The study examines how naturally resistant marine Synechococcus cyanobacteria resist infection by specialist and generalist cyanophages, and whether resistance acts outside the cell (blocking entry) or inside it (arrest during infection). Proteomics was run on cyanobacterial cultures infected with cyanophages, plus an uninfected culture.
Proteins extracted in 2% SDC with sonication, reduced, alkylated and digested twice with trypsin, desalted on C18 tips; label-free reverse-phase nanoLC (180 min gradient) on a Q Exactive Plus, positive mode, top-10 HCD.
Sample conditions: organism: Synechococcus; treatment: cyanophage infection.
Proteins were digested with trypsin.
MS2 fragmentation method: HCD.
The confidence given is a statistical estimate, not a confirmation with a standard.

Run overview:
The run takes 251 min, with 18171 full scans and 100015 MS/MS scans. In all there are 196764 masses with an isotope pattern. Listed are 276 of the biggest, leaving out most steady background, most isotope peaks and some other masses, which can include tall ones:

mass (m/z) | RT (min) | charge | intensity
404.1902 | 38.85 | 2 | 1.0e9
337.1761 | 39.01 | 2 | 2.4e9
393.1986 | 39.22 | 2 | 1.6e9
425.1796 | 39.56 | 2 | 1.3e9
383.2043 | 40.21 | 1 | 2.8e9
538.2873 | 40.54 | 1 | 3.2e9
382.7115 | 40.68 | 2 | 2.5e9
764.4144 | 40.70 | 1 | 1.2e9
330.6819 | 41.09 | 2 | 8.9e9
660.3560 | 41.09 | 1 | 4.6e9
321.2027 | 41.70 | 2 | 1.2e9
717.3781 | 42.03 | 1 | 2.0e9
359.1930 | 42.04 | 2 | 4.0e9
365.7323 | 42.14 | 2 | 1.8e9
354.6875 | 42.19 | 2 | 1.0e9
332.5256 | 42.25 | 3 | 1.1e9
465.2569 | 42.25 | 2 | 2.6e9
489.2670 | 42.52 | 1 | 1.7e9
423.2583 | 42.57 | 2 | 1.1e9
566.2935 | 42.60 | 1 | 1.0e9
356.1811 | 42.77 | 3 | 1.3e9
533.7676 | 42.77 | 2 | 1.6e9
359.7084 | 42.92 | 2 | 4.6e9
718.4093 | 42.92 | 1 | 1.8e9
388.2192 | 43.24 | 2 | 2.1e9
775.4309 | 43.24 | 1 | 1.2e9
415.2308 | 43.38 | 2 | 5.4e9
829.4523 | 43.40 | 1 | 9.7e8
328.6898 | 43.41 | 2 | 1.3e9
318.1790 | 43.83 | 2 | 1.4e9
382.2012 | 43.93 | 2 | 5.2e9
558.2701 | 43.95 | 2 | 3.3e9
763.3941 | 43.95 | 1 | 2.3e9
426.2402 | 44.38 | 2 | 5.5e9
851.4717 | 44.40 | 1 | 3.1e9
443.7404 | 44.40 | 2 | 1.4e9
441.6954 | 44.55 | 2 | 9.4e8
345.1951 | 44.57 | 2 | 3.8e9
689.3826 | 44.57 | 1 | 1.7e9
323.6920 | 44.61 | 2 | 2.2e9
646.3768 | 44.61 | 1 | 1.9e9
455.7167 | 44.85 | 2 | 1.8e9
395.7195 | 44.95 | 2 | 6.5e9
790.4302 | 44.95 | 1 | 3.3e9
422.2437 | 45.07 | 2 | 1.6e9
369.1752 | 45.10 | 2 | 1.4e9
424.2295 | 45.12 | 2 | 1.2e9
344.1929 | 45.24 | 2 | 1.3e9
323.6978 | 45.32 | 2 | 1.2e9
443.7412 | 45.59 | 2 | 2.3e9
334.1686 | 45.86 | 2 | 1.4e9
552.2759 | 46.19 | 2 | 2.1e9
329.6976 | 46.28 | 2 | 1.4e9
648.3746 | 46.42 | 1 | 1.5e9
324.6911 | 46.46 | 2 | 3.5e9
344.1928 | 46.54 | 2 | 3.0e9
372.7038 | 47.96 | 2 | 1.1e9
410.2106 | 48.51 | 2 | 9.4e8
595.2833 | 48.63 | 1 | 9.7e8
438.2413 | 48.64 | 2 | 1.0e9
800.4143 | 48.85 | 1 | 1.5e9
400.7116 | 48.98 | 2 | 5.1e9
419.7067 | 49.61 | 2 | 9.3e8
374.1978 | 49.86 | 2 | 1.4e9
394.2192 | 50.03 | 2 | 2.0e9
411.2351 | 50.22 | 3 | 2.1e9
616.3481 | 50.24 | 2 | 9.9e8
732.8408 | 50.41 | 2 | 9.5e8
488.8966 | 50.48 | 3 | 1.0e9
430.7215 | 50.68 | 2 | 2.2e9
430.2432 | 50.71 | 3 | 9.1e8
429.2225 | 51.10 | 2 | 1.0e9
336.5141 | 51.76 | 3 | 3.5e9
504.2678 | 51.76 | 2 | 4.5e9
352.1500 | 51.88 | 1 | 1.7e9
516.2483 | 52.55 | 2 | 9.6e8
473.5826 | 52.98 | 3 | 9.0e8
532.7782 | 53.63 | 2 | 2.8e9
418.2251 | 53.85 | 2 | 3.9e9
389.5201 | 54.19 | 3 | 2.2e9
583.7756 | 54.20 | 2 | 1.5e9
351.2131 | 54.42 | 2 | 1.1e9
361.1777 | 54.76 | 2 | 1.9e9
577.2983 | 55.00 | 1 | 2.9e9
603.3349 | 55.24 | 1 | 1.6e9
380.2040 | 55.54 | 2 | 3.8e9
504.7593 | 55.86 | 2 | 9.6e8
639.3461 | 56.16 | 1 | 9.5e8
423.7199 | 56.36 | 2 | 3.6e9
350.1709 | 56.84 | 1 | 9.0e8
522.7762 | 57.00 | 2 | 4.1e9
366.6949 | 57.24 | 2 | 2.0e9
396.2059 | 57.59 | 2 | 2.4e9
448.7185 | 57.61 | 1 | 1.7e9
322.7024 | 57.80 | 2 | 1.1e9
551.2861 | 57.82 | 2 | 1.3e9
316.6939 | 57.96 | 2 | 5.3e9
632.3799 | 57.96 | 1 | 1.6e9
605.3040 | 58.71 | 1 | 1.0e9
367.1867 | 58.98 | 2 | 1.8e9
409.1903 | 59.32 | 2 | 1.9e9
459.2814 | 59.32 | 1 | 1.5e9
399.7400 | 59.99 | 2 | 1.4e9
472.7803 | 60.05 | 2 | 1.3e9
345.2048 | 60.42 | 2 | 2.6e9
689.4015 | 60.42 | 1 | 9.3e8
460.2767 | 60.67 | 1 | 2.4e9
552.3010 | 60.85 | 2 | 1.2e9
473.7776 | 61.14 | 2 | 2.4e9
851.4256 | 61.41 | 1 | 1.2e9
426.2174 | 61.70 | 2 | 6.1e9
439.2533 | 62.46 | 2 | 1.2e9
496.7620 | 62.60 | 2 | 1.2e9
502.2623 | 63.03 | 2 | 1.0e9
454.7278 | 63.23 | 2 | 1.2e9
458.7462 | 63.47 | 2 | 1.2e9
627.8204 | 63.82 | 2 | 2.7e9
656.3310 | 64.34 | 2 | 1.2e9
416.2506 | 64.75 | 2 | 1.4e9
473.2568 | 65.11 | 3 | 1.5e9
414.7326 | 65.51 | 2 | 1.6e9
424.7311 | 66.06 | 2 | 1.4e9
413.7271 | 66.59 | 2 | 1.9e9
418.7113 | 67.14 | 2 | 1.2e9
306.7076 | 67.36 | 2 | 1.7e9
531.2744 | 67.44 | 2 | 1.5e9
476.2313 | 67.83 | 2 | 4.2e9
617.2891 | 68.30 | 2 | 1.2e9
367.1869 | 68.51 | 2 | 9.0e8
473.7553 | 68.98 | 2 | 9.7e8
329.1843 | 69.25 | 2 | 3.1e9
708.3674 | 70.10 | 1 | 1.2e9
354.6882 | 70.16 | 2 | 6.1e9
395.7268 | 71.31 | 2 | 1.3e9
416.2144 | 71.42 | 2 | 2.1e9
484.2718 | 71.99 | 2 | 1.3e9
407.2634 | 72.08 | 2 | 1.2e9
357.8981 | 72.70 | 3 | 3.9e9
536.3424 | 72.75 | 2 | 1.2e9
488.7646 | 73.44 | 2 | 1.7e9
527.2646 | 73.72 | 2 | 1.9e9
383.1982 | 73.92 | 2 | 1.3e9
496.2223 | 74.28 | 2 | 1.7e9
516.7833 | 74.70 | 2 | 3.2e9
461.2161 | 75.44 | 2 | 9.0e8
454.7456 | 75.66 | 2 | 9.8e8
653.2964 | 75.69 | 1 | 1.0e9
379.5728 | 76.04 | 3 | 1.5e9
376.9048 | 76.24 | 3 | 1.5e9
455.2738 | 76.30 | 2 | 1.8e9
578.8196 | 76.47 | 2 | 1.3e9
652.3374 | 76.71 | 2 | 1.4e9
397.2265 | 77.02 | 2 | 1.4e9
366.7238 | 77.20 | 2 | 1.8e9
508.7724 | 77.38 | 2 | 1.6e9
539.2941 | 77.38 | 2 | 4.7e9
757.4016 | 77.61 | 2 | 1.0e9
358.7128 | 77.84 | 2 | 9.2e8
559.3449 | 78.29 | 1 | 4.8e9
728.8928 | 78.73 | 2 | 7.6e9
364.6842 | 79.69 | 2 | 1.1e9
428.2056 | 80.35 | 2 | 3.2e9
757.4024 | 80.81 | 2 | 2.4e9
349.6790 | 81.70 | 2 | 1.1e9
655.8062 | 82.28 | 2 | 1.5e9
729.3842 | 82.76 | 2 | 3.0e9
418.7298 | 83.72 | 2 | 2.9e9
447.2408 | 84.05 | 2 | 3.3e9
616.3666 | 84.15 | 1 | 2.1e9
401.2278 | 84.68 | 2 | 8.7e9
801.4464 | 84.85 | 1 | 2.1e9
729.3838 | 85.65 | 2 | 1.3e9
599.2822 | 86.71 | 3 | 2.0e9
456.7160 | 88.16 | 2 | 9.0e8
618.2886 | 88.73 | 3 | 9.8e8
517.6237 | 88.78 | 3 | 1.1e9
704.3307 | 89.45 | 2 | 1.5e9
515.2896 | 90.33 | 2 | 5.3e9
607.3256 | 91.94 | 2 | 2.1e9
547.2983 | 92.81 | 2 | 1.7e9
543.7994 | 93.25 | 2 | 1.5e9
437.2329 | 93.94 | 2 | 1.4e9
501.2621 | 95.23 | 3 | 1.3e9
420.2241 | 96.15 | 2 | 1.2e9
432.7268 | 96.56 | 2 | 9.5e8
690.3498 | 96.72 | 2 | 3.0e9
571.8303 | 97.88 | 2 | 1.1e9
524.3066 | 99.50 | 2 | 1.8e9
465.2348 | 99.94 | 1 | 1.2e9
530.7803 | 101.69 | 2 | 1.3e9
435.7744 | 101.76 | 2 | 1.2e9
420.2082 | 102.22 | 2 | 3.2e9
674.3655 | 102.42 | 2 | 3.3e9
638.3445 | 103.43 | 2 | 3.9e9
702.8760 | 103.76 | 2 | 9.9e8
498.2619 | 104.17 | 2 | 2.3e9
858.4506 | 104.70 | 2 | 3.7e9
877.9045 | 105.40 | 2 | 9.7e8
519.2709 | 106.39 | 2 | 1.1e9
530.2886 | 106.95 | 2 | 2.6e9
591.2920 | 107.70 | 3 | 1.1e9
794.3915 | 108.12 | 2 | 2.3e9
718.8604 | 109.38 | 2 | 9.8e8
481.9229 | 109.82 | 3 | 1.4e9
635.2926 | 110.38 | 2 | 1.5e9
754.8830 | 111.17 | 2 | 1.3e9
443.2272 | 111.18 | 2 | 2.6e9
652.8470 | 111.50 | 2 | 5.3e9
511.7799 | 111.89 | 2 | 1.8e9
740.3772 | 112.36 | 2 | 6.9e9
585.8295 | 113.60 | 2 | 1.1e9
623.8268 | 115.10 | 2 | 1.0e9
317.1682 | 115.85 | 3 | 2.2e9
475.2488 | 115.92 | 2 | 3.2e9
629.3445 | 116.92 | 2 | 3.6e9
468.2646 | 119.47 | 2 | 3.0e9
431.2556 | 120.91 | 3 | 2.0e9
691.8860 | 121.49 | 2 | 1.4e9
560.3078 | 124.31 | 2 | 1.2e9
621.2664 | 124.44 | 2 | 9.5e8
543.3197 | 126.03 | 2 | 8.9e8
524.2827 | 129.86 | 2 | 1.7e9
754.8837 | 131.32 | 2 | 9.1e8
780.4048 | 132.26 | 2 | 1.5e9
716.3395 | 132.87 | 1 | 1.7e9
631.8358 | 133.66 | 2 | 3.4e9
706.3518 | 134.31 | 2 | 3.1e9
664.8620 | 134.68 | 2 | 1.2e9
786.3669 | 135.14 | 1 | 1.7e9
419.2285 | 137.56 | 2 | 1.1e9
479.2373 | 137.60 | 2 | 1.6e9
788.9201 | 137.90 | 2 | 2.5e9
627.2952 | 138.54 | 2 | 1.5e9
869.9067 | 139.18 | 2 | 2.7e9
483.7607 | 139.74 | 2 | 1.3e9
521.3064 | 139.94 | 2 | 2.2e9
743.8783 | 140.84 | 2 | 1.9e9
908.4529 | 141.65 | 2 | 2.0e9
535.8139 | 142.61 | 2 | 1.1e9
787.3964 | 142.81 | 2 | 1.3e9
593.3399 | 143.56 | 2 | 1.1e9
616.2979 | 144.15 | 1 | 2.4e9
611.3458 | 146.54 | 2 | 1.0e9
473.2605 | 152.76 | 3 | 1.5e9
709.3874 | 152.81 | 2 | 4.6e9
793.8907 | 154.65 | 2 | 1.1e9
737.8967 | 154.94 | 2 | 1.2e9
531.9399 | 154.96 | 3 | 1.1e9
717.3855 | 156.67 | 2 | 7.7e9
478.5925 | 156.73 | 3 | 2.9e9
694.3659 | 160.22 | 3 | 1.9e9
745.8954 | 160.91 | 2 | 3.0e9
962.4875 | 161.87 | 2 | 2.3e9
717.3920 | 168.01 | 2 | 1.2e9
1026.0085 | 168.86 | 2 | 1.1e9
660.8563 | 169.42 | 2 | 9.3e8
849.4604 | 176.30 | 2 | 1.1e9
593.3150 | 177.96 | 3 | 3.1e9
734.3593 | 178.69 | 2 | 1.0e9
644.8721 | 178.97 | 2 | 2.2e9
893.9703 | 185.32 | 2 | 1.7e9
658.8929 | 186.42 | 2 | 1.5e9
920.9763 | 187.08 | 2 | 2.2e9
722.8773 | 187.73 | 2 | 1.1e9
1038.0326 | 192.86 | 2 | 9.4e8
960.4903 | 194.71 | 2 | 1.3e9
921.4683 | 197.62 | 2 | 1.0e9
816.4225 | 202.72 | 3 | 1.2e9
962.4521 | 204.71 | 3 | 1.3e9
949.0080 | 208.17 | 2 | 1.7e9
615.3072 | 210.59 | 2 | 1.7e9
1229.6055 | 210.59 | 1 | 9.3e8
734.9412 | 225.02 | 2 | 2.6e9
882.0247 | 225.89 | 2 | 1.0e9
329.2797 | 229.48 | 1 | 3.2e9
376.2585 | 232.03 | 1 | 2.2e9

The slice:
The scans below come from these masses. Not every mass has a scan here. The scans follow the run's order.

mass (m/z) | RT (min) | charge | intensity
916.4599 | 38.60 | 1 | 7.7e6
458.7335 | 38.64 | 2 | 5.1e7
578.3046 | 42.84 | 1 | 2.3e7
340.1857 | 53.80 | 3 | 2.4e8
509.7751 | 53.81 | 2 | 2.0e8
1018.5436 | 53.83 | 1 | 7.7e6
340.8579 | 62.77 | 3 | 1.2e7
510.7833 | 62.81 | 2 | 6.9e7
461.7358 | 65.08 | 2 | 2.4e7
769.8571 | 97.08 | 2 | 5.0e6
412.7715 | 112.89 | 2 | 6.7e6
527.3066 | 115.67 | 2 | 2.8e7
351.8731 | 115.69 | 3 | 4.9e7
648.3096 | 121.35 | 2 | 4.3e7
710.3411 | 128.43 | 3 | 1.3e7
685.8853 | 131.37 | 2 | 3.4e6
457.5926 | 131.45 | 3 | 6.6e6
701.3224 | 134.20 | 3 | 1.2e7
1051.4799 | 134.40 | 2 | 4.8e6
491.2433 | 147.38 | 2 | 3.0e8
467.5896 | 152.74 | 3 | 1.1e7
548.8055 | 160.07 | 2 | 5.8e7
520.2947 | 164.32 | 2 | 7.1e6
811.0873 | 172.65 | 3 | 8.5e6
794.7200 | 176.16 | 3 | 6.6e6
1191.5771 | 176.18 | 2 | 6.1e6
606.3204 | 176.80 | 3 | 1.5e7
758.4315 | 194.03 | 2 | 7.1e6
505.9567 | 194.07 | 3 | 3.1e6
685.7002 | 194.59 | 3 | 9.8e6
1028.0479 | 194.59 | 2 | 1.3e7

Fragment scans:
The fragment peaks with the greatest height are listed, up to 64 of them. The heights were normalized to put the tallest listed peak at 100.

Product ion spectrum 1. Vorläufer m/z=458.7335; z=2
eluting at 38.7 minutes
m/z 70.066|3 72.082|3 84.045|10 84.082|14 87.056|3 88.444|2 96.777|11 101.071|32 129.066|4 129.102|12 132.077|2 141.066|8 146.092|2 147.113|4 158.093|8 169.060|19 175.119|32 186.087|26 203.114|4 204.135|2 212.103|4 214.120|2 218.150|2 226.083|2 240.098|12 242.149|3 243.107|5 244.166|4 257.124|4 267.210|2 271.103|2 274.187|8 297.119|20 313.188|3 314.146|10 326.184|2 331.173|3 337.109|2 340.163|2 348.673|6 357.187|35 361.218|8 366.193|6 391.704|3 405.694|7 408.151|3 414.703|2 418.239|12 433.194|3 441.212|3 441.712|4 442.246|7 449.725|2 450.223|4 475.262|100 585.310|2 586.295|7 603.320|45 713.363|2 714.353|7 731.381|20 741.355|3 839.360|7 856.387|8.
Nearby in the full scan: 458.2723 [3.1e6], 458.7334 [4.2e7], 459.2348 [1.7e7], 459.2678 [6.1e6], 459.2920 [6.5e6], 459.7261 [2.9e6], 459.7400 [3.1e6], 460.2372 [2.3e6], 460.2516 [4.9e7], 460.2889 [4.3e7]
Match: ANQQGGSVR
Certainty: 0.99
Annotation: {"immonium V": 72.082, "immonium Q-NH3": 84.045, "immonium N": 87.056, "immonium Q": 101.071, "a2": 158.093, "b2-NH3": 169.060, "y1": 175.119, "b2": 186.087, "NQ internal": 243.107, "QQ internal": 257.124, "y2": 274.187, "b3-NH3": 297.119, "b3": 314.146, "y7-H2O 2+": 357.187, "y3": 361.218, "y7 2+": 366.193, "y8-NH3 2+": 414.703, "y4": 418.239, "prec-H2O 2+": 449.725, "prec-NH3 2+": 450.223, "y5": 475.262, "y6-H2O": 585.310, "y6-NH3": 586.295, "y6": 603.320, "y7-H2O": 713.363, "y7-NH3": 714.353, "y7": 731.381}

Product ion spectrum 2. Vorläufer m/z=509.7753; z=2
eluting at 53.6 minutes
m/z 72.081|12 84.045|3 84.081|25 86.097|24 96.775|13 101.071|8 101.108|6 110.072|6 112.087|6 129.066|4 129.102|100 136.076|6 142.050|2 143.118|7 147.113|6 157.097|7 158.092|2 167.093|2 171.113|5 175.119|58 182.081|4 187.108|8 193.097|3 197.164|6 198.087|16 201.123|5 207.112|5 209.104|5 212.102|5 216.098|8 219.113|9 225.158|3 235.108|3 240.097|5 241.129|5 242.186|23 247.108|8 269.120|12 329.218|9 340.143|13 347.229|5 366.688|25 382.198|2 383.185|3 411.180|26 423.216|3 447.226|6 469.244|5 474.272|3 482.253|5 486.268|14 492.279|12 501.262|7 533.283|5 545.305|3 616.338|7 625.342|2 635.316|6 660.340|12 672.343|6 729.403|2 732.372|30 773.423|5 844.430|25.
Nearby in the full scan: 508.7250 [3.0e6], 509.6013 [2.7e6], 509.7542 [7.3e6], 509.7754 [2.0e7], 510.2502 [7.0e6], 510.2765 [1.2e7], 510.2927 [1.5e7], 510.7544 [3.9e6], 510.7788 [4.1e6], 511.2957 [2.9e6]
Match: GVGYRPVDR
Certainty: 0.85
Annotation: {"immonium V": 72.081, "immonium R-NH3": 112.087, "a2": 129.102, "immonium Y": 136.076, "b2": 157.097, "y1-NH3": 158.092, "y1": 175.119, "y7-NH3 2+": 423.216, "y4-NH3": 469.244, "y4": 486.268, "prec-NH3 2+": 501.262, "b5": 533.283, "y5-NH3": 625.342, "b7": 729.403, "b8": 844.430}

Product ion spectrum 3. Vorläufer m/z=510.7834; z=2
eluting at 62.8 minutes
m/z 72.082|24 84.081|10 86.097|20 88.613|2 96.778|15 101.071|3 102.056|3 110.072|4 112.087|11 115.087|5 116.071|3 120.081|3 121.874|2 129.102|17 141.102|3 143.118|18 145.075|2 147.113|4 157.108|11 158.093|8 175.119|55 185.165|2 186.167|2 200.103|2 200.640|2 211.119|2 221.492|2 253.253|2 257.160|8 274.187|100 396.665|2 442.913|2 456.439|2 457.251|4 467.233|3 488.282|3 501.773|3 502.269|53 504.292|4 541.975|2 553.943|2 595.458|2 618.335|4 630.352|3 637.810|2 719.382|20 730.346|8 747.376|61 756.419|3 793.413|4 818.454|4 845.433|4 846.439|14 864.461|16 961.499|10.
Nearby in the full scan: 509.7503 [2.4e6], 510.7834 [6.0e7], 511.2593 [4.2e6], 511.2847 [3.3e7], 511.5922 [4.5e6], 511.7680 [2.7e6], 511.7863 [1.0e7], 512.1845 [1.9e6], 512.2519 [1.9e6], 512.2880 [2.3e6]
Match: RAYLNEVR
Certainty: 0.99
Annotation: {"immonium V": 72.082, "immonium L/I": 86.097, "immonium E": 102.056, "immonium R-NH3": 112.087, "y1-H2O": 157.108, "y1-NH3": 158.093, "y1": 175.119, "b2-NH3": 211.119, "y2-NH3": 257.160, "y2": 274.187, "prec-H2O 2+": 501.773, "prec-NH3 2+": 502.269, "b4": 504.292, "b5": 618.335, "y5": 630.352, "a6": 719.382, "b6-NH3": 730.346, "b6": 747.376, "y6": 793.413, "a7": 818.454, "b7": 846.439, "y7": 864.461}

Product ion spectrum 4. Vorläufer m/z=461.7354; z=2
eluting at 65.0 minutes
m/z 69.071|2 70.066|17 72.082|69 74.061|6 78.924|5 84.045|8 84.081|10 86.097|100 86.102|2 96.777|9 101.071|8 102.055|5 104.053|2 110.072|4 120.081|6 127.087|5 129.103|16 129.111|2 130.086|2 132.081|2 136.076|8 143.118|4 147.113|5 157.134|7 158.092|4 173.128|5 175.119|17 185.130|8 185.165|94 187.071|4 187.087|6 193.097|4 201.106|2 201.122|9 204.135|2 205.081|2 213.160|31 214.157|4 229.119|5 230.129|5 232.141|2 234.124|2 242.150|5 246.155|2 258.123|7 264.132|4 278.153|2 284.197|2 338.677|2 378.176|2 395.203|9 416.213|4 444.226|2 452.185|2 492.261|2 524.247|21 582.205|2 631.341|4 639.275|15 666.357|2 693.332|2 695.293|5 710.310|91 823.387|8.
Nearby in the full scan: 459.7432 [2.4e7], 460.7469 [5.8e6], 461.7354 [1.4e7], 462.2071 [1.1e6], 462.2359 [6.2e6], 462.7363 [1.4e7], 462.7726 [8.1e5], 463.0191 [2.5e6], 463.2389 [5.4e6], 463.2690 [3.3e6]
Match: VIADEYGR
Certainty: 0.99
Annotation: {"immonium V": 72.082, "immonium E-H2O": 84.045, "immonium L/I": 86.097, "immonium E": 102.055, "immonium Y": 136.076, "IA-CO internal": 157.134, "y1-NH3": 158.092, "y1": 175.119, "IA internal": 185.130, "a2": 185.165, "AD internal": 187.071, "b2": 213.160, "y2": 232.141, "b3": 284.197, "y3-NH3": 378.176, "y3": 395.203, "y4": 524.247, "y5": 639.275, "y6": 710.310, "y7": 823.387}

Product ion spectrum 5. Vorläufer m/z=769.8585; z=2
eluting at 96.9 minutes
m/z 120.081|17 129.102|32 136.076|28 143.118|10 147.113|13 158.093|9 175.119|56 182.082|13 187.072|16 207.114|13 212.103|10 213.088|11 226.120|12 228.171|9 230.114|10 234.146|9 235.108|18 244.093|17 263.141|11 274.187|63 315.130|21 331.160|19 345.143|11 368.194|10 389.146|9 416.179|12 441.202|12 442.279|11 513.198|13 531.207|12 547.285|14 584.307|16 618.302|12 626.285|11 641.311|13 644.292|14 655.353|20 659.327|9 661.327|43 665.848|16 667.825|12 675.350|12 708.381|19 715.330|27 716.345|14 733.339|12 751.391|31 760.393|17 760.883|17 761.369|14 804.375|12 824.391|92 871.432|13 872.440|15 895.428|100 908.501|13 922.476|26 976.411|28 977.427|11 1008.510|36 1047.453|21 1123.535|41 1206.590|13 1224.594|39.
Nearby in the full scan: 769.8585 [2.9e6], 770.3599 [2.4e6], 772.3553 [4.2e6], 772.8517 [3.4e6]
Match: ADQTDLAYNTGDVR
Certainty: 0.99
Annotation: {"immonium Y": 136.076, "y1-NH3": 158.093, "y1": 175.119, "b2": 187.072, "AY-CO internal": 207.114, "QT-H2O internal": 212.103, "QT internal": 230.114, "AY internal": 235.108, "DQ internal": 244.093, "y2": 274.187, "b3": 315.130, "DQT internal": 345.143, "b4": 416.179, "b5-H2O": 513.198, "b5": 531.207, "y5": 547.285, "b6-H2O": 626.285, "b6": 644.292, "y6": 661.327, "y12-H2O 2+": 667.825, "b7": 715.330, "y7": 824.391, "y8": 895.428, "y9": 1008.510, "y10": 1123.535, "y11-H2O": 1206.590, "y11": 1224.594}

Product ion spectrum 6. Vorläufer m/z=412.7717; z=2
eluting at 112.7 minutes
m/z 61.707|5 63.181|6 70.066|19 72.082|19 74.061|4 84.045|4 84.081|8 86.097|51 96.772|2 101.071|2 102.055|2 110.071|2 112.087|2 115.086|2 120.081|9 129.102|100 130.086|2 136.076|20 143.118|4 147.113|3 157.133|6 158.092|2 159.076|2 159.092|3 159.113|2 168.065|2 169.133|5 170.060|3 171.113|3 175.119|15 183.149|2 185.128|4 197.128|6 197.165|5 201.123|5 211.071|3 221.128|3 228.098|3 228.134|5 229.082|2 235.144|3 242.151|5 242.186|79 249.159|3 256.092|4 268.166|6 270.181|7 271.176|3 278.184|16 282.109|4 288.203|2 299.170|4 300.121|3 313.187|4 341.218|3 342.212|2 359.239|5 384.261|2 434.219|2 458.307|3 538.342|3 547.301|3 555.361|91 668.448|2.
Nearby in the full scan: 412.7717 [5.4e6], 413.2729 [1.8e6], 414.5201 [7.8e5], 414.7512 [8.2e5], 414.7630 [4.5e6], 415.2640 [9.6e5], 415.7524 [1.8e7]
Match: (+57.02)-VLPVALR
Certainty: 0.85
Annotation: {"immonium P": 70.066, "immonium V": 72.082, "immonium L/I": 86.097, "immonium R-NH3": 112.087, "a1": 129.102, "VA-CO internal": 143.118, "AL-CO internal": 157.133, "y1-NH3": 158.092, "PV-CO internal": 169.133, "VA internal": 171.113, "y1": 175.119, "AL internal": 185.128, "PV internal": 197.128, "a2": 242.186, "PVA internal": 268.166, "b2": 270.181, "y2-NH3": 271.176, "y5 2+": 278.184, "y2": 288.203, "y3-NH3": 342.212, "y3": 359.239, "y4": 458.307, "y5": 555.361, "y6": 668.448}

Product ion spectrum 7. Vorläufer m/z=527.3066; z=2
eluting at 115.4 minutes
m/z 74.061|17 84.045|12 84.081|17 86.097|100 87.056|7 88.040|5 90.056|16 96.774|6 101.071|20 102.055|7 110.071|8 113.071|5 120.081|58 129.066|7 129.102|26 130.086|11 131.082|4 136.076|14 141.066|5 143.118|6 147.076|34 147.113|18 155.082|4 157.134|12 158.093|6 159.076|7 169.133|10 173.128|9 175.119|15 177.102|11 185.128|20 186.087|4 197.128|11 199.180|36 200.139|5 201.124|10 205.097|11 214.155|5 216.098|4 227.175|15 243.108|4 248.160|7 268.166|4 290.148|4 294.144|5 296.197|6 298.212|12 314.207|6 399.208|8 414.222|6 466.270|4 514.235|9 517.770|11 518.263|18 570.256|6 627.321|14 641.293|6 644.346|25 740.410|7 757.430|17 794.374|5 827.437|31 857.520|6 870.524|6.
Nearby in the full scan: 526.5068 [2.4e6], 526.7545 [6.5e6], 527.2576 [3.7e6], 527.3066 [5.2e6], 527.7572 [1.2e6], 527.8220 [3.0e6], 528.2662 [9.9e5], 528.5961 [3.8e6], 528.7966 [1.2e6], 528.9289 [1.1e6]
Match: LLSLLDSHR
Certainty: 0.99
Annotation: {"immonium L/I": 86.097, "immonium D": 88.040, "immonium H": 110.071, "y1-NH3": 158.093, "y1": 175.119, "a2": 199.180, "b2": 227.175, "b3-H2O": 296.197, "b3": 314.207, "y3": 399.208, "y7 2+": 414.222, "y4": 514.235, "y5": 627.321, "y6": 740.410, "y7": 827.437}

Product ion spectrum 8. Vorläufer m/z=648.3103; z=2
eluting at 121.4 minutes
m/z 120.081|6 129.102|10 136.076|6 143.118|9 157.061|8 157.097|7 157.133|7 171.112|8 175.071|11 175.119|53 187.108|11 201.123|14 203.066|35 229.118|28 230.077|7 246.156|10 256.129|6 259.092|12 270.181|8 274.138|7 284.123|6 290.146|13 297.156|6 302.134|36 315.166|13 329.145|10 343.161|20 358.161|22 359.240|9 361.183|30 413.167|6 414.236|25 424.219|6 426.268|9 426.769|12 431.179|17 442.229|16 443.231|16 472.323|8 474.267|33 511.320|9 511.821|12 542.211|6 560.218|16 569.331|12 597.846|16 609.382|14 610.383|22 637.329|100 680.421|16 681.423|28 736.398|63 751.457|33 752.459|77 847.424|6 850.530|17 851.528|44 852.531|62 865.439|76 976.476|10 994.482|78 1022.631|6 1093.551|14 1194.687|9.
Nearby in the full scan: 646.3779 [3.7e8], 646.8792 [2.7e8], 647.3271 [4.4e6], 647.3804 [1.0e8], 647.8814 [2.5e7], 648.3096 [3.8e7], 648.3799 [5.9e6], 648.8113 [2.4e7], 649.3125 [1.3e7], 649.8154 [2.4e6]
Match: SDVEEVYLADR
Certainty: 0.99
Annotation: {"immonium Y": 136.076, "a2": 175.071, "y1": 175.119, "VE-CO internal": 201.123, "b2": 203.066, "VE internal": 229.118, "EE internal": 259.092, "a3": 274.138, "b3-H2O": 284.123, "y2": 290.146, "b3": 302.134, "VEE internal": 358.161, "y3": 361.183, "b4-H2O": 413.167, "y7-H2O 2+": 424.219, "b4": 431.179, "y4": 474.267, "b5-H2O": 542.211, "b5": 560.218, "y5": 637.329, "y6": 736.398, "y7-H2O": 847.424, "y7": 865.439, "y8-H2O": 976.476, "y8": 994.482, "y9": 1093.551}

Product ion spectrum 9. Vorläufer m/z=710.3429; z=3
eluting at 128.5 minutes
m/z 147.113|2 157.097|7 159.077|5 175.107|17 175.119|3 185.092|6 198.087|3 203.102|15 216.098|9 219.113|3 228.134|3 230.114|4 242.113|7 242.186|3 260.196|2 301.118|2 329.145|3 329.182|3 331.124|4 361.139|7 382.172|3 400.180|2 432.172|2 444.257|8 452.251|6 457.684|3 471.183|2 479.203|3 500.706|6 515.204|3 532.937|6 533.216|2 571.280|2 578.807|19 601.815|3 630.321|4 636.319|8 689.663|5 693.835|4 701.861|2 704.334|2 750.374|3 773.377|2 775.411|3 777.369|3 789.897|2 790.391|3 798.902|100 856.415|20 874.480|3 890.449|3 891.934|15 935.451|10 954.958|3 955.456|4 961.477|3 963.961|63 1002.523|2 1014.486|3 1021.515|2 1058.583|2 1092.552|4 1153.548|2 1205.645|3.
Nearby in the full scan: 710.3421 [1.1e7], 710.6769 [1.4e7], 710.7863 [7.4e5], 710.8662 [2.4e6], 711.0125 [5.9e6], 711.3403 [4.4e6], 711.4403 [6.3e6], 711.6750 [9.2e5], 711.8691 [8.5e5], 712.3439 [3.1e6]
Match: TTGSADPLDDLRQEGEPTAR
Certainty: 0.99
Annotation: {"TG internal": 159.077, "a2": 175.107, "y1": 175.119, "b2-H2O": 185.092, "GSA-H2O internal": 198.087, "b2": 203.102, "GSA internal": 216.098, "b3-H2O": 242.113, "b4-H2O": 329.145, "GSAD internal": 331.124, "b5-H2O": 400.180, "y4": 444.257, "b6-H2O": 515.204, "b6": 533.216, "y10 2+": 578.807, "y6": 630.321, "y11 2+": 636.319, "y12 2+": 693.835, "prec-H2O 3+": 704.334, "y13 2+": 750.374, "y14-H2O 2+": 789.897, "y14-NH3 2+": 790.391, "y14 2+": 798.902, "y15 2+": 856.415, "y16 2+": 891.934, "y17 2+": 935.451, "y18-H2O 2+": 954.958, "y18-NH3 2+": 955.456, "y18 2+": 963.961, "y19 2+": 1014.486}

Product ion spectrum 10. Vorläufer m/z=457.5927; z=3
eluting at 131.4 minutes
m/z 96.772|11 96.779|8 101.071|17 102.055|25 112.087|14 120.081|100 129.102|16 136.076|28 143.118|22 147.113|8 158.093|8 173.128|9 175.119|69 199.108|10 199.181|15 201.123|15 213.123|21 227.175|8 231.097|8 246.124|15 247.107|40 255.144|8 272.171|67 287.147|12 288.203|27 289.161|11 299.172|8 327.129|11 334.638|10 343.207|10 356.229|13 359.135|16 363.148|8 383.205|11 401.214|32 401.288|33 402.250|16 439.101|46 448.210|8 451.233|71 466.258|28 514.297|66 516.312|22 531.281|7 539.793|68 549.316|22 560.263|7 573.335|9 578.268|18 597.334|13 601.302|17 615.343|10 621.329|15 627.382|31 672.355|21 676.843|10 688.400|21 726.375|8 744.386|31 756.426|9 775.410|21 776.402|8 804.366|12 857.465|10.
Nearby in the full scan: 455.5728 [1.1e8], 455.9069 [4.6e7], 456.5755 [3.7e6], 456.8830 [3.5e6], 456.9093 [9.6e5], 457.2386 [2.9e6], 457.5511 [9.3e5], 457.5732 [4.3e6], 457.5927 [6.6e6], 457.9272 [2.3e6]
Match: KGSAGITELLEPR
Certainty: 0.99
Annotation: {"immonium E": 102.055, "immonium R-NH3": 112.087, "y1-NH3": 158.093, "y1": 175.119, "b3-H2O": 255.144, "y2": 272.171, "b7-H2O 2+": 299.172, "b5-H2O": 383.205, "b5": 401.214, "b6": 514.297, "b7-H2O": 597.334, "b7": 615.343, "y5": 627.382, "b8-H2O": 726.375, "b8": 744.386, "y6": 756.426, "b9": 857.465}

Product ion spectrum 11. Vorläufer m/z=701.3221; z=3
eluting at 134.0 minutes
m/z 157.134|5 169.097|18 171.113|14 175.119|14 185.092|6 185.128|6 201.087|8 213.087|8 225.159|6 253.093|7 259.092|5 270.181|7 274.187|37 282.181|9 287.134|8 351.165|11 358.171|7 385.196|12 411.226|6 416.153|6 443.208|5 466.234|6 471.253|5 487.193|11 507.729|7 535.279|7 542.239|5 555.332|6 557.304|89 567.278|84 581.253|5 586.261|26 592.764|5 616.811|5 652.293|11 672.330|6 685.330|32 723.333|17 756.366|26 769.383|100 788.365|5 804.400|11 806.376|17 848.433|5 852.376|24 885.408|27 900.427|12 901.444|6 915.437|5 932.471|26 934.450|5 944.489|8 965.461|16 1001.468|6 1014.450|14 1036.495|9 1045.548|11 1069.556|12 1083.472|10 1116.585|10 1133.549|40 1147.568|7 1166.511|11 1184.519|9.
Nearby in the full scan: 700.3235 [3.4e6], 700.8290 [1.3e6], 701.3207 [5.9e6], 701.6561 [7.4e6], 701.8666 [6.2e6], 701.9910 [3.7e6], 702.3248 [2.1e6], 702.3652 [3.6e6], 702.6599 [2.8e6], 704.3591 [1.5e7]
Match: DHYAVVAEESTMPDPADVR
Certainty: 0.99
Annotation: {"PA internal": 169.097, "y1": 175.119, "PD-CO internal": 185.092, "AE internal": 201.087, "PD internal": 213.087, "b2": 253.093, "EE internal": 259.092, "y2": 274.187, "y7 2+": 385.196, "b3": 416.153, "b8 2+": 443.208, "b4": 487.193, "b9 2+": 507.729, "b10-H2O 2+": 542.239, "y5": 557.304, "b5": 586.261, "b11-H2O 2+": 592.764, "y6": 672.330, "b6": 685.330, "b7": 756.366, "y7": 769.383, "b8": 885.408, "y8": 900.427, "y9": 1001.468, "b9": 1014.450, "b10-H2O": 1083.472, "b11-H2O": 1184.519}
Likely interfering peptide: GLVPAIEAADAM(+15.99)TK/2 at m/z 701.87, with b2 171.113, b3 270.181, y4 466.234, y6 652.293, y7 723.333, y8 852.376, y9 965.461, y10 1036.495, y11 1133.549

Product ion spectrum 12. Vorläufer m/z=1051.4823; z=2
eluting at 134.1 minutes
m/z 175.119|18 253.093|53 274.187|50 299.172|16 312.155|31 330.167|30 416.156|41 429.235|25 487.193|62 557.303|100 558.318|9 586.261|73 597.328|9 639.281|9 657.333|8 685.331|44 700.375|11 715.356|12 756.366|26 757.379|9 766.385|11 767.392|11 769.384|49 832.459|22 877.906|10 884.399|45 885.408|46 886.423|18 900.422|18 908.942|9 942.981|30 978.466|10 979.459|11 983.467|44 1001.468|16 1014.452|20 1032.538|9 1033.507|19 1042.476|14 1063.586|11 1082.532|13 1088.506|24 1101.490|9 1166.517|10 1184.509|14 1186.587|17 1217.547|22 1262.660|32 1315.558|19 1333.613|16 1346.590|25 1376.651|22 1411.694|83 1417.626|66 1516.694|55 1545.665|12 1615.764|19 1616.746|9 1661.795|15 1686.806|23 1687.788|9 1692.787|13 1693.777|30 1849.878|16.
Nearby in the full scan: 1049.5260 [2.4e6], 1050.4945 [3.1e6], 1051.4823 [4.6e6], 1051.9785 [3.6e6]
Same neutral mass as scan 11, at another charge and at about the same time. Shared peaks include that scan's b8, b9, y1, y2, y5, y7, y8 and y9.
Match: DHYAVVAEESTMPDPADVR
Certainty: 0.99
Annotation: {"y1": 175.119, "b2": 253.093, "y2": 274.187, "b3": 416.156, "b4": 487.193, "y5": 557.303, "b5": 586.261, "a6": 657.333, "b6": 685.331, "b7": 756.366, "y7": 769.384, "b8": 885.408, "y8": 900.422, "y9-H2O": 983.467, "y9": 1001.468, "b9": 1014.452, "prec-H2O 2+": 1042.476, "y10": 1088.506, "b10": 1101.490, "y11": 1217.547, "b12-H2O": 1315.558, "y12": 1346.590, "y13": 1417.626, "y14": 1516.694, "b14": 1545.665, "y15": 1615.764, "y16": 1686.806, "y17": 1849.878}

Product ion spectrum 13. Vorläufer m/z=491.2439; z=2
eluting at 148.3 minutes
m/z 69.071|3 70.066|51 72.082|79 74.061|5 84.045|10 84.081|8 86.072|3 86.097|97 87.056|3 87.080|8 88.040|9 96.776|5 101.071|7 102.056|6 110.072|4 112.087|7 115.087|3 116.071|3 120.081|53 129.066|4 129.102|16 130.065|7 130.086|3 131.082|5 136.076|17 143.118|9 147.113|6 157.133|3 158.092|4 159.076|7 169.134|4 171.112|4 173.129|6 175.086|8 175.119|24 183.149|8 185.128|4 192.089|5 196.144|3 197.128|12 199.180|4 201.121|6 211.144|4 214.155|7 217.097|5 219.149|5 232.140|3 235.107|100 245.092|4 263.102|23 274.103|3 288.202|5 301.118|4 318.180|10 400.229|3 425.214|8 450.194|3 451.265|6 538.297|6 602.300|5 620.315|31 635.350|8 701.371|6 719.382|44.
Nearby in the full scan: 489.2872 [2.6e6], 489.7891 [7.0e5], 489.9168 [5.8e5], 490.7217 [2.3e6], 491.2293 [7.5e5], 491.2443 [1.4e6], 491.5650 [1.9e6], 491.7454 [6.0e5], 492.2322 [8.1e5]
Match: unidentified

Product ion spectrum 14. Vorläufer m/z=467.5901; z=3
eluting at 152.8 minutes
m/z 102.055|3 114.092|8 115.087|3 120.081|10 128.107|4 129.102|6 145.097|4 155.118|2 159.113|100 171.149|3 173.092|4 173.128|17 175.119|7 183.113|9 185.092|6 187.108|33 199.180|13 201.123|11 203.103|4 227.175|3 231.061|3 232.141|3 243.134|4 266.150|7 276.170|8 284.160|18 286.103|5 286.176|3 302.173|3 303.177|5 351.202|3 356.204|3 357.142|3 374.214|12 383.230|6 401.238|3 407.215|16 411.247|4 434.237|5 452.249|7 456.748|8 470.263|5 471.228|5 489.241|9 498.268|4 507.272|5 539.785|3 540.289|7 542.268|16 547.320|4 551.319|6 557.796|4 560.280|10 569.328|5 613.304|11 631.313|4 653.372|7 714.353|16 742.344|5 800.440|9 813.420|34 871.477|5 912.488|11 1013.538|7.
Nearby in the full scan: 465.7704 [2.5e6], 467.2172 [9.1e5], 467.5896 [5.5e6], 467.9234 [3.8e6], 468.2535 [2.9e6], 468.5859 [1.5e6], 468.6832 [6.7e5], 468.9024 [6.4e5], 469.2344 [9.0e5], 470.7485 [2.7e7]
Match: LLDSTAFLEHVR
Certainty: 0.90
Annotation: {"immonium E": 102.055, "immonium F": 120.081, "y1": 175.119, "a2": 199.180, "b2": 227.175, "y3": 411.247, "y4": 540.289, "y5": 653.372, "y6": 800.440, "y7": 871.477}

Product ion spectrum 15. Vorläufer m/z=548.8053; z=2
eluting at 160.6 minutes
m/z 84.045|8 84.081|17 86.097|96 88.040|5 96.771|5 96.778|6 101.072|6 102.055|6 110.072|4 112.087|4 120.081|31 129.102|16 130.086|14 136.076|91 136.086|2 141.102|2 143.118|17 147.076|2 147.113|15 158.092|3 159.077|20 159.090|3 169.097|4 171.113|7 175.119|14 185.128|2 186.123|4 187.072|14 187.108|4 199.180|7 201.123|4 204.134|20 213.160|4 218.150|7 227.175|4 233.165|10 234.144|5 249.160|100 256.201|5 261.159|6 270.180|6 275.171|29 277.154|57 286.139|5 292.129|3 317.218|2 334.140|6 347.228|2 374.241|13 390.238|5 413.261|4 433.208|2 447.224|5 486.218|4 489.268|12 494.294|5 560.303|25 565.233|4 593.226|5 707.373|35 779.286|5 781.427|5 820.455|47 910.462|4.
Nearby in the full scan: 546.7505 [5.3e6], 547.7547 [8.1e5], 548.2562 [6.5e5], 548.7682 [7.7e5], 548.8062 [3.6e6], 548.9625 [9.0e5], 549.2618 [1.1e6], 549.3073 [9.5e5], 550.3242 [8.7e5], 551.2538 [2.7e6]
Match: YLLFAD(+57.02)VAK
Certainty: 0.60
Other candidates: YLLFADVAK(+57.02) (0.10)
These differ only in where the modification sits.
Annotation (top candidate): {"immonium K-NH3": 84.081, "immonium L/I": 86.097, "immonium F": 120.081, "y1-H2O": 129.102, "y1-NH3": 130.086, "immonium Y": 136.076, "VA-CO internal": 143.118, "y1": 147.113, "VA internal": 171.113, "LL-CO internal": 199.180, "y2-NH3": 201.123, "y2": 218.150, "LL internal": 227.175, "LF-CO internal": 233.165, "a2": 249.160, "LF internal": 261.159, "b2": 277.154, "y3": 317.218, "LLF internal": 374.241, "b3": 390.238, "y4": 489.268, "y5": 560.303, "y6": 707.373, "y7": 820.455}

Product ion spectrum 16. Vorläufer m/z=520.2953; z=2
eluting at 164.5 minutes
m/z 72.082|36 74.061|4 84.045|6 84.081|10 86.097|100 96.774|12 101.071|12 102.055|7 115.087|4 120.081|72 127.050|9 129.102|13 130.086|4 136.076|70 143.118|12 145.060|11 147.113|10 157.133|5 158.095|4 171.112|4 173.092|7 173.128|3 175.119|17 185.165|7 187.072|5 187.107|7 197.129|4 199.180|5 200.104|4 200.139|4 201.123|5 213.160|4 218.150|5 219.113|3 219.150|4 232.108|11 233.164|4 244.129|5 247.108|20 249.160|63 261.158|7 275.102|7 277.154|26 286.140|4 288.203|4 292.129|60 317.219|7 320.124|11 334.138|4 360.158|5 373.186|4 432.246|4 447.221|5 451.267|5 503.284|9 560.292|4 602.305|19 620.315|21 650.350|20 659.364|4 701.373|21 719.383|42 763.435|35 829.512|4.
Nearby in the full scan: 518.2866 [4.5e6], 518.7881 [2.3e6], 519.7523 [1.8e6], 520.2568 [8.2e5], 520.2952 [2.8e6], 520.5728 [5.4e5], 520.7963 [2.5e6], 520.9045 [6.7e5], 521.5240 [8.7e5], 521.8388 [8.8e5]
Match: YLLFADVAK
Certainty: 0.99
Annotation: {"immonium V": 72.082, "immonium K-NH3": 84.081, "immonium L/I": 86.097, "immonium F": 120.081, "y1-H2O": 129.102, "y1-NH3": 130.086, "immonium Y": 136.076, "VA-CO internal": 143.118, "y1": 147.113, "VA internal": 171.112, "AD internal": 187.072, "y2-H2O": 200.139, "y2-NH3": 201.123, "y2": 218.150, "FA internal": 219.113, "LF-CO internal": 233.164, "a2": 249.160, "LF internal": 261.158, "b2": 277.154, "ADV internal": 286.140, "y3": 317.219, "FAD internal": 334.138, "y4": 432.246, "LFAD internal": 447.221, "y5": 503.284, "y6": 650.350, "y7": 763.435}

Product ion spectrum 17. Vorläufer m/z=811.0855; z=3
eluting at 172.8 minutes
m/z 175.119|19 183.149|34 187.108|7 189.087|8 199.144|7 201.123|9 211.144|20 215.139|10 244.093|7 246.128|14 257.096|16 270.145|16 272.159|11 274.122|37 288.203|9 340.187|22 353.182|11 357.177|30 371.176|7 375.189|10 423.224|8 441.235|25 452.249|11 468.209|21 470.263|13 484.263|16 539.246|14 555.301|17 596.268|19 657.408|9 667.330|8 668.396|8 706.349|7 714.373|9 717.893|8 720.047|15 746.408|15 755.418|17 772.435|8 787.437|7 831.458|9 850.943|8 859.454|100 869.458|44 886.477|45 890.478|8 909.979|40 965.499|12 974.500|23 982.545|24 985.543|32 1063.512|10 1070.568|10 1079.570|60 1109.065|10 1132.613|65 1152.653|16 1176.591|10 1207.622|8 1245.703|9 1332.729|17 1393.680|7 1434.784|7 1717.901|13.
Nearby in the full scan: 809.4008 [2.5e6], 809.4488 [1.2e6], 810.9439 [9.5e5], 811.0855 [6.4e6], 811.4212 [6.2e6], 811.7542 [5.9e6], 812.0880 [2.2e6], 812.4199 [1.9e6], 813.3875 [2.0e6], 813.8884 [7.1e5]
Match: LC(+57.02)PIETPEGPNAGLINSLATHAR
Certainty: 0.99
Annotation: {"y1": 175.119, "PI-CO internal": 183.149, "SL internal": 201.123, "PI internal": 211.144, "a2": 246.128, "SLA internal": 272.159, "b2": 274.122, "PIE internal": 340.187, "b3": 371.176, "PIET internal": 441.235, "b4": 484.263, "y5": 555.301, "PIETPE internal": 667.330, "y14 2+": 717.893, "y21 3+": 720.047, "y15 2+": 746.408, "y7": 755.418, "y17-NH3 2+": 850.943, "y17 2+": 859.454, "y8": 869.458, "y18 2+": 909.979, "y19 2+": 974.500, "y9": 982.545, "y21-H2O 2+": 1070.568, "y21 2+": 1079.570, "y11": 1152.653, "y14": 1434.784, "y17": 1717.901}

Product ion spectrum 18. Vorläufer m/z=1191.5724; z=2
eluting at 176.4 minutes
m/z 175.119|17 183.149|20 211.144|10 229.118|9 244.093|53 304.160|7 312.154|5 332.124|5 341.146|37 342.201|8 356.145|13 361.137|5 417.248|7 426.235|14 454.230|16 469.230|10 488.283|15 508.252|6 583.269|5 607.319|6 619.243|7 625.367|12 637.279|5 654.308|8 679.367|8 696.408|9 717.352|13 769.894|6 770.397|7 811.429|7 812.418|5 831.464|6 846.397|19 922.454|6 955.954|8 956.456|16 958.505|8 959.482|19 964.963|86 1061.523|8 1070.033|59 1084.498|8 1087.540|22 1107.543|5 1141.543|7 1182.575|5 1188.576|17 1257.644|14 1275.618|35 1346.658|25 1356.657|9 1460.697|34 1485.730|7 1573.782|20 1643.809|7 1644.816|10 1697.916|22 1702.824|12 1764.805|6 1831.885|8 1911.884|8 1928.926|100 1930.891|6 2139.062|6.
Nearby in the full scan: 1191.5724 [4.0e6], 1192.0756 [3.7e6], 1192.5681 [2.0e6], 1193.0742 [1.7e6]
Match: DQPLPEELNASTQLENDALER
Certainty: 0.99
Annotation: {"y1": 175.119, "PL-CO internal": 183.149, "PL internal": 211.144, "b2": 244.093, "y2": 304.160, "b3": 341.146, "PEE internal": 356.145, "y3": 417.248, "a4": 426.235, "b4": 454.230, "LPEE internal": 469.230, "y4": 488.283, "PEELN internal": 583.269, "PEELNA internal": 654.308, "PLPEEL internal": 679.367, "y6": 717.352, "y7": 846.397, "b8": 922.454, "y17-H2O 2+": 955.954, "y17-NH3 2+": 956.456, "y8": 959.482, "y17 2+": 964.963, "y19-NH3 2+": 1061.523, "y19 2+": 1070.033, "y9": 1087.540, "prec-H2O 2+": 1182.575, "y10": 1188.576, "y11": 1275.618, "y12": 1346.658, "y13": 1460.697, "y14": 1573.782, "y15": 1702.824, "y17-NH3": 1911.884, "y17": 1928.926, "y19": 2139.062}

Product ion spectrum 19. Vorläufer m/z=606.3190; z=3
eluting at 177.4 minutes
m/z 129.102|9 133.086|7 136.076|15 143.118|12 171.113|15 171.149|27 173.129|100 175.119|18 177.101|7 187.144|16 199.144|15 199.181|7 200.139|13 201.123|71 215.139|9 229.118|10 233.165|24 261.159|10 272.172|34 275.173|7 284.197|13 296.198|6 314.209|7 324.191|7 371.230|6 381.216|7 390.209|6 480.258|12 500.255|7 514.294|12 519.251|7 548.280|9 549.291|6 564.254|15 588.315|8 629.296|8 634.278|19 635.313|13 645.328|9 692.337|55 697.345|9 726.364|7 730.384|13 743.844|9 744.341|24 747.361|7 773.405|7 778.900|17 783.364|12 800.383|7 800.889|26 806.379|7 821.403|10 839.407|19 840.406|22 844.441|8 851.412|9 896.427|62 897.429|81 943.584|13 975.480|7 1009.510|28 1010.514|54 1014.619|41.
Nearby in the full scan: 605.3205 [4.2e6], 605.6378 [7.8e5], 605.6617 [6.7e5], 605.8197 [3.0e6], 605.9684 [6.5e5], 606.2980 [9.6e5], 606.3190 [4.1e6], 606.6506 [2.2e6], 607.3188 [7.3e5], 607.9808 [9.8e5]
Match: FLPDK(+57.02)AIDLIDEAGSR
Certainty: 0.20
Other candidates: FLPD(+57.02)KAIDLIDEAGSR (0.15)
These differ only in where the modification sits.
Annotation (top candidate): {"y1": 175.119, "a2": 233.165, "b2": 261.159, "y4": 390.209, "y5": 519.251, "y6": 634.278, "y7": 747.361, "y14 2+": 778.900, "y9": 975.480}

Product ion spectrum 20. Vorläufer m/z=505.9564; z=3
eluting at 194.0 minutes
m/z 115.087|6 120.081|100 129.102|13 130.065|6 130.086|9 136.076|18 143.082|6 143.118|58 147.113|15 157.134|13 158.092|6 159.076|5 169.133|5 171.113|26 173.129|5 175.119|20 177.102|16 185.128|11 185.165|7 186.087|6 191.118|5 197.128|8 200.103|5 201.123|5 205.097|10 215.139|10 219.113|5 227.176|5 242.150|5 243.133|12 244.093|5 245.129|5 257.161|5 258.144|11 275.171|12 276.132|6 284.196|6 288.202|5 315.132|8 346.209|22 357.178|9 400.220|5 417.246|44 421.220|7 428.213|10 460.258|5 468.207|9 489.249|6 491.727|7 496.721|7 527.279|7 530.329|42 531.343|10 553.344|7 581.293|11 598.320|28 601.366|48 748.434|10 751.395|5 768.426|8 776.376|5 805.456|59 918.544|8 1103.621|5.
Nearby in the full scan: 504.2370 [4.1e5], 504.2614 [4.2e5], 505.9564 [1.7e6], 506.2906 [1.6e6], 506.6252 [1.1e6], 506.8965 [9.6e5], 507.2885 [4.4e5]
Match: AVIENALGFALAAQK
Certainty: 0.99
Annotation: {"AA-CO internal": 115.087, "immonium F": 120.081, "y1-H2O": 129.102, "y1-NH3": 130.086, "AA internal": 143.082, "a2": 143.118, "y1": 147.113, "AL-CO internal": 157.134, "NA-CO internal": 158.092, "b2": 171.113, "GF-CO internal": 177.102, "AL internal": 185.128, "NA internal": 186.087, "FA-CO internal": 191.118, "AQ internal": 200.103, "GF internal": 205.097, "IE-CO internal": 215.139, "FA internal": 219.113, "ALG internal": 242.150, "IE internal": 243.133, "EN internal": 244.093, "y2-H2O": 257.161, "y2-NH3": 258.144, "y2": 275.171, "GFA internal": 276.132, "b3": 284.196, "ENA internal": 315.132, "y3": 346.209, "IEN internal": 357.178, "y4-NH3": 400.220, "y4": 417.246, "IENA internal": 428.213, "b5": 527.279, "y5": 530.329, "b6-NH3": 581.293, "b6": 598.320, "y6": 601.366, "y7": 748.434, "b8-NH3": 751.395, "b8": 768.426, "y8": 805.456, "y9": 918.544, "y11": 1103.621}

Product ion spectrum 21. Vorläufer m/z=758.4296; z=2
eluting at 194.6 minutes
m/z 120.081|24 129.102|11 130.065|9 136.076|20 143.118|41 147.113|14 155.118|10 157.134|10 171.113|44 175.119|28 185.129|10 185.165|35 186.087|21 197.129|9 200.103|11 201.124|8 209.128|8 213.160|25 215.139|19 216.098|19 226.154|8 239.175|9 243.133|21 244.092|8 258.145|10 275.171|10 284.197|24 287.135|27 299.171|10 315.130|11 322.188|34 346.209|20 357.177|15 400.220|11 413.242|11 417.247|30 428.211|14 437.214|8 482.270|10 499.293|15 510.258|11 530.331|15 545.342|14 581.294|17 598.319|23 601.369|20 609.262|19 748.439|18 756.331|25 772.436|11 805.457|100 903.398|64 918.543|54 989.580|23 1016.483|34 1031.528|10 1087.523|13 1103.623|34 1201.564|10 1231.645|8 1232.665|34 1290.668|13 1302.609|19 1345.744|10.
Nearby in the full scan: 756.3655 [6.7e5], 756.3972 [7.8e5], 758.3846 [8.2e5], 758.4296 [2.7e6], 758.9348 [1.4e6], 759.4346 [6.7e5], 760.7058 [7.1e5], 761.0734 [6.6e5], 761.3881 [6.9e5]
The same neutral mass as scan 20, in a different charge state. Recurring here: scan 20's y3, y4, y5, y6, y7, y8, y9 and y11.
Match: AVIENALGFALAAQK
Certainty: 0.99
Annotation: {"immonium F": 120.081, "y1-H2O": 129.102, "a2": 143.118, "y1": 147.113, "AL-CO internal": 157.134, "b2": 171.113, "AL internal": 185.129, "VI-CO internal": 185.165, "NA internal": 186.087, "AQ internal": 200.103, "VI internal": 213.160, "IE-CO internal": 215.139, "EN-CO internal": 216.098, "IE internal": 243.133, "EN internal": 244.092, "y2-NH3": 258.145, "y2": 275.171, "b3": 284.197, "NAL internal": 299.171, "ENA internal": 315.130, "y3": 346.209, "IEN internal": 357.177, "y4-NH3": 400.220, "b4": 413.242, "y4": 417.247, "b5-NH3": 510.258, "y5": 530.331, "b6-NH3": 581.294, "b6": 598.319, "y6": 601.369, "y7": 748.439, "y8": 805.457, "y9": 918.543, "y10": 989.580, "y11": 1103.623, "y12": 1232.665, "y13": 1345.744}

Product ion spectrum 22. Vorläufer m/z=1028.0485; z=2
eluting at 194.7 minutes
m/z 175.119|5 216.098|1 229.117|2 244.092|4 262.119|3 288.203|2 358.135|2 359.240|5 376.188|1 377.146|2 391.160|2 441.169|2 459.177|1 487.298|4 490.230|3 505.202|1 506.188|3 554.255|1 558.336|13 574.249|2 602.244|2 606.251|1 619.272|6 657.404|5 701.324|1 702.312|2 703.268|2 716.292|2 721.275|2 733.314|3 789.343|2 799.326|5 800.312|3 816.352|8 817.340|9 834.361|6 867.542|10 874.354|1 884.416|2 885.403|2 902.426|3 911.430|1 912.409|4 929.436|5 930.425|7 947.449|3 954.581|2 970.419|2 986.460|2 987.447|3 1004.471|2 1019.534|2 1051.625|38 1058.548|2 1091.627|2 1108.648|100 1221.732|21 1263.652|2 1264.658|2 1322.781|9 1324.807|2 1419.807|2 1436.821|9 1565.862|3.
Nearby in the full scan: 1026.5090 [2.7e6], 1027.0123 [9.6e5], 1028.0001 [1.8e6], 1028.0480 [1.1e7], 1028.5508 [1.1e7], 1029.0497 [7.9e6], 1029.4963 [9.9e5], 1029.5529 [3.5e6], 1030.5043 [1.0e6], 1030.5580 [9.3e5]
Match: LDFNENTIGPSPLVAQALR
Certainty: 0.99
Annotation: {"y1": 175.119, "NT internal": 216.098, "b2": 229.117, "NE internal": 244.092, "FN internal": 262.119, "y2": 288.203, "NEN internal": 358.135, "y3": 359.240, "b3": 376.188, "DFN internal": 377.146, "FNE internal": 391.160, "y4": 487.298, "b4": 490.230, "FNEN internal": 505.202, "DFNE internal": 506.188, "y5": 558.336, "b5-NH3": 602.244, "b5": 619.272, "y6": 657.404, "b6-NH3": 716.292, "b6": 733.314, "b7-H2O": 816.352, "b7-NH3": 817.340, "b7": 834.361, "y8": 867.542, "b8-H2O": 929.436, "b8-NH3": 930.425, "b8": 947.449, "y9": 954.581, "b9-H2O": 986.460, "b9-NH3": 987.447, "b9": 1004.471, "prec-NH3 2+": 1019.534, "y10": 1051.625, "y11-NH3": 1091.627, "y11": 1108.648, "y12": 1221.732, "y13": 1322.781, "y14-NH3": 1419.807, "y14": 1436.821, "y15": 1565.862}

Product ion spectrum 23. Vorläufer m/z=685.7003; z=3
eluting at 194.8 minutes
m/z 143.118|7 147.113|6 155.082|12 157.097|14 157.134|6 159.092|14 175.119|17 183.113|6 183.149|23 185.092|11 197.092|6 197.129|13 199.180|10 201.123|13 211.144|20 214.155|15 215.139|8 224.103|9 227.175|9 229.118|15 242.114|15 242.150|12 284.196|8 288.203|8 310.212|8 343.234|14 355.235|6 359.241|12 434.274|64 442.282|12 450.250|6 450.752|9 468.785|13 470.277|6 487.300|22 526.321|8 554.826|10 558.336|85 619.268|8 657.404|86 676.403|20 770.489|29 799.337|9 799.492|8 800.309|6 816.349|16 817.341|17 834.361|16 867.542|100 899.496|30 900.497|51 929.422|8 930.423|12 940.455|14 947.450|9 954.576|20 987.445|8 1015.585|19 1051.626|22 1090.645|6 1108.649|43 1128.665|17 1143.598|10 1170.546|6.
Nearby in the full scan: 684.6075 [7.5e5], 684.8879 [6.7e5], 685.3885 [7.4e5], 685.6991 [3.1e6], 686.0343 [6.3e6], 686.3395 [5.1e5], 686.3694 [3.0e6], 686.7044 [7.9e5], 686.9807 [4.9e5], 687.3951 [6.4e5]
The same neutral mass as scan 22, in a different charge state and at about the same time. Shared peaks include scan 22's y3, y4, y5, y6, y8, y9, y10 and y11.
Match: LDFNENTIGPSPLVAQALR
Certainty: 0.99
Annotation: {"GP internal": 155.082, "PS-CO internal": 157.097, "y1": 175.119, "PL-CO internal": 183.149, "PS internal": 185.092, "TI-H2O internal": 197.129, "a2": 201.123, "PL internal": 211.144, "TI internal": 215.139, "GPS-H2O internal": 224.103, "b2": 229.118, "GPS internal": 242.114, "LVA internal": 284.196, "y2": 288.203, "PLV internal": 310.212, "y3": 359.241, "y8 2+": 434.274, "y9-H2O 2+": 468.785, "y4-NH3": 470.277, "y4": 487.300, "y10 2+": 526.321, "y11 2+": 554.826, "y5": 558.336, "b5": 619.268, "y6": 657.404, "y7": 770.489, "b7-H2O": 816.349, "b7-NH3": 817.341, "b7": 834.361, "y8": 867.542, "b8-NH3": 930.423, "b8": 947.450, "y9": 954.576, "b9-NH3": 987.445, "y10": 1051.626, "y11-H2O": 1090.645, "y11": 1108.649, "b11-H2O": 1170.546}

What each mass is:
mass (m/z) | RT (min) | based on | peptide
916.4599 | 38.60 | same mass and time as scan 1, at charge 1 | ANQQGGSVR
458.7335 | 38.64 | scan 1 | ANQQGGSVR
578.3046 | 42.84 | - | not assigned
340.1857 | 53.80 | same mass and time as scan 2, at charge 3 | GVGYRPVDR
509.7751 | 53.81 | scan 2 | GVGYRPVDR
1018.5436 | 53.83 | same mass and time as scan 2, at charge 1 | GVGYRPVDR
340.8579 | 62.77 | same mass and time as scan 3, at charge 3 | RAYLNEVR
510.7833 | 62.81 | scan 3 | RAYLNEVR
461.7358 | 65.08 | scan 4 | VIADEYGR
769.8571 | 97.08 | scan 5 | ADQTDLAYNTGDVR
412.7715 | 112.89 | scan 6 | (+57.02)-VLPVALR
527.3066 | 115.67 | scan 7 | LLSLLDSHR
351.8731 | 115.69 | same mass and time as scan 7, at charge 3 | LLSLLDSHR
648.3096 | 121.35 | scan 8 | SDVEEVYLADR
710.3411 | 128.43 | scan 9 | TTGSADPLDDLRQEGEPTAR
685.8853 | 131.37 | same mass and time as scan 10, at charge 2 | KGSAGITELLEPR
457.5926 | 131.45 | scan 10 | KGSAGITELLEPR
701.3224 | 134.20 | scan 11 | DHYAVVAEESTMPDPADVR
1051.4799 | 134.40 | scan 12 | DHYAVVAEESTMPDPADVR
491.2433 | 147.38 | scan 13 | not assigned
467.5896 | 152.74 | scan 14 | LLDSTAFLEHVR
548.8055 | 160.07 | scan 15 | YLLFAD(+57.02)VAK (uncertain)
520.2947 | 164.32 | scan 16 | YLLFADVAK
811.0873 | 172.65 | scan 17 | LC(+57.02)PIETPEGPNAGLINSLATHAR
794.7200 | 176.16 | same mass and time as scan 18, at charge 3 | DQPLPEELNASTQLENDALER
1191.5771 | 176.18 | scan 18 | DQPLPEELNASTQLENDALER
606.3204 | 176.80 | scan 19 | FLPDK(+57.02)AIDLIDEAGSR (only a guess)
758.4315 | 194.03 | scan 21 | AVIENALGFALAAQK
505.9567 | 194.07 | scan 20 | AVIENALGFALAAQK
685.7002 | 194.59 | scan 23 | LDFNENTIGPSPLVAQALR
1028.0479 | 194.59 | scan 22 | LDFNENTIGPSPLVAQALR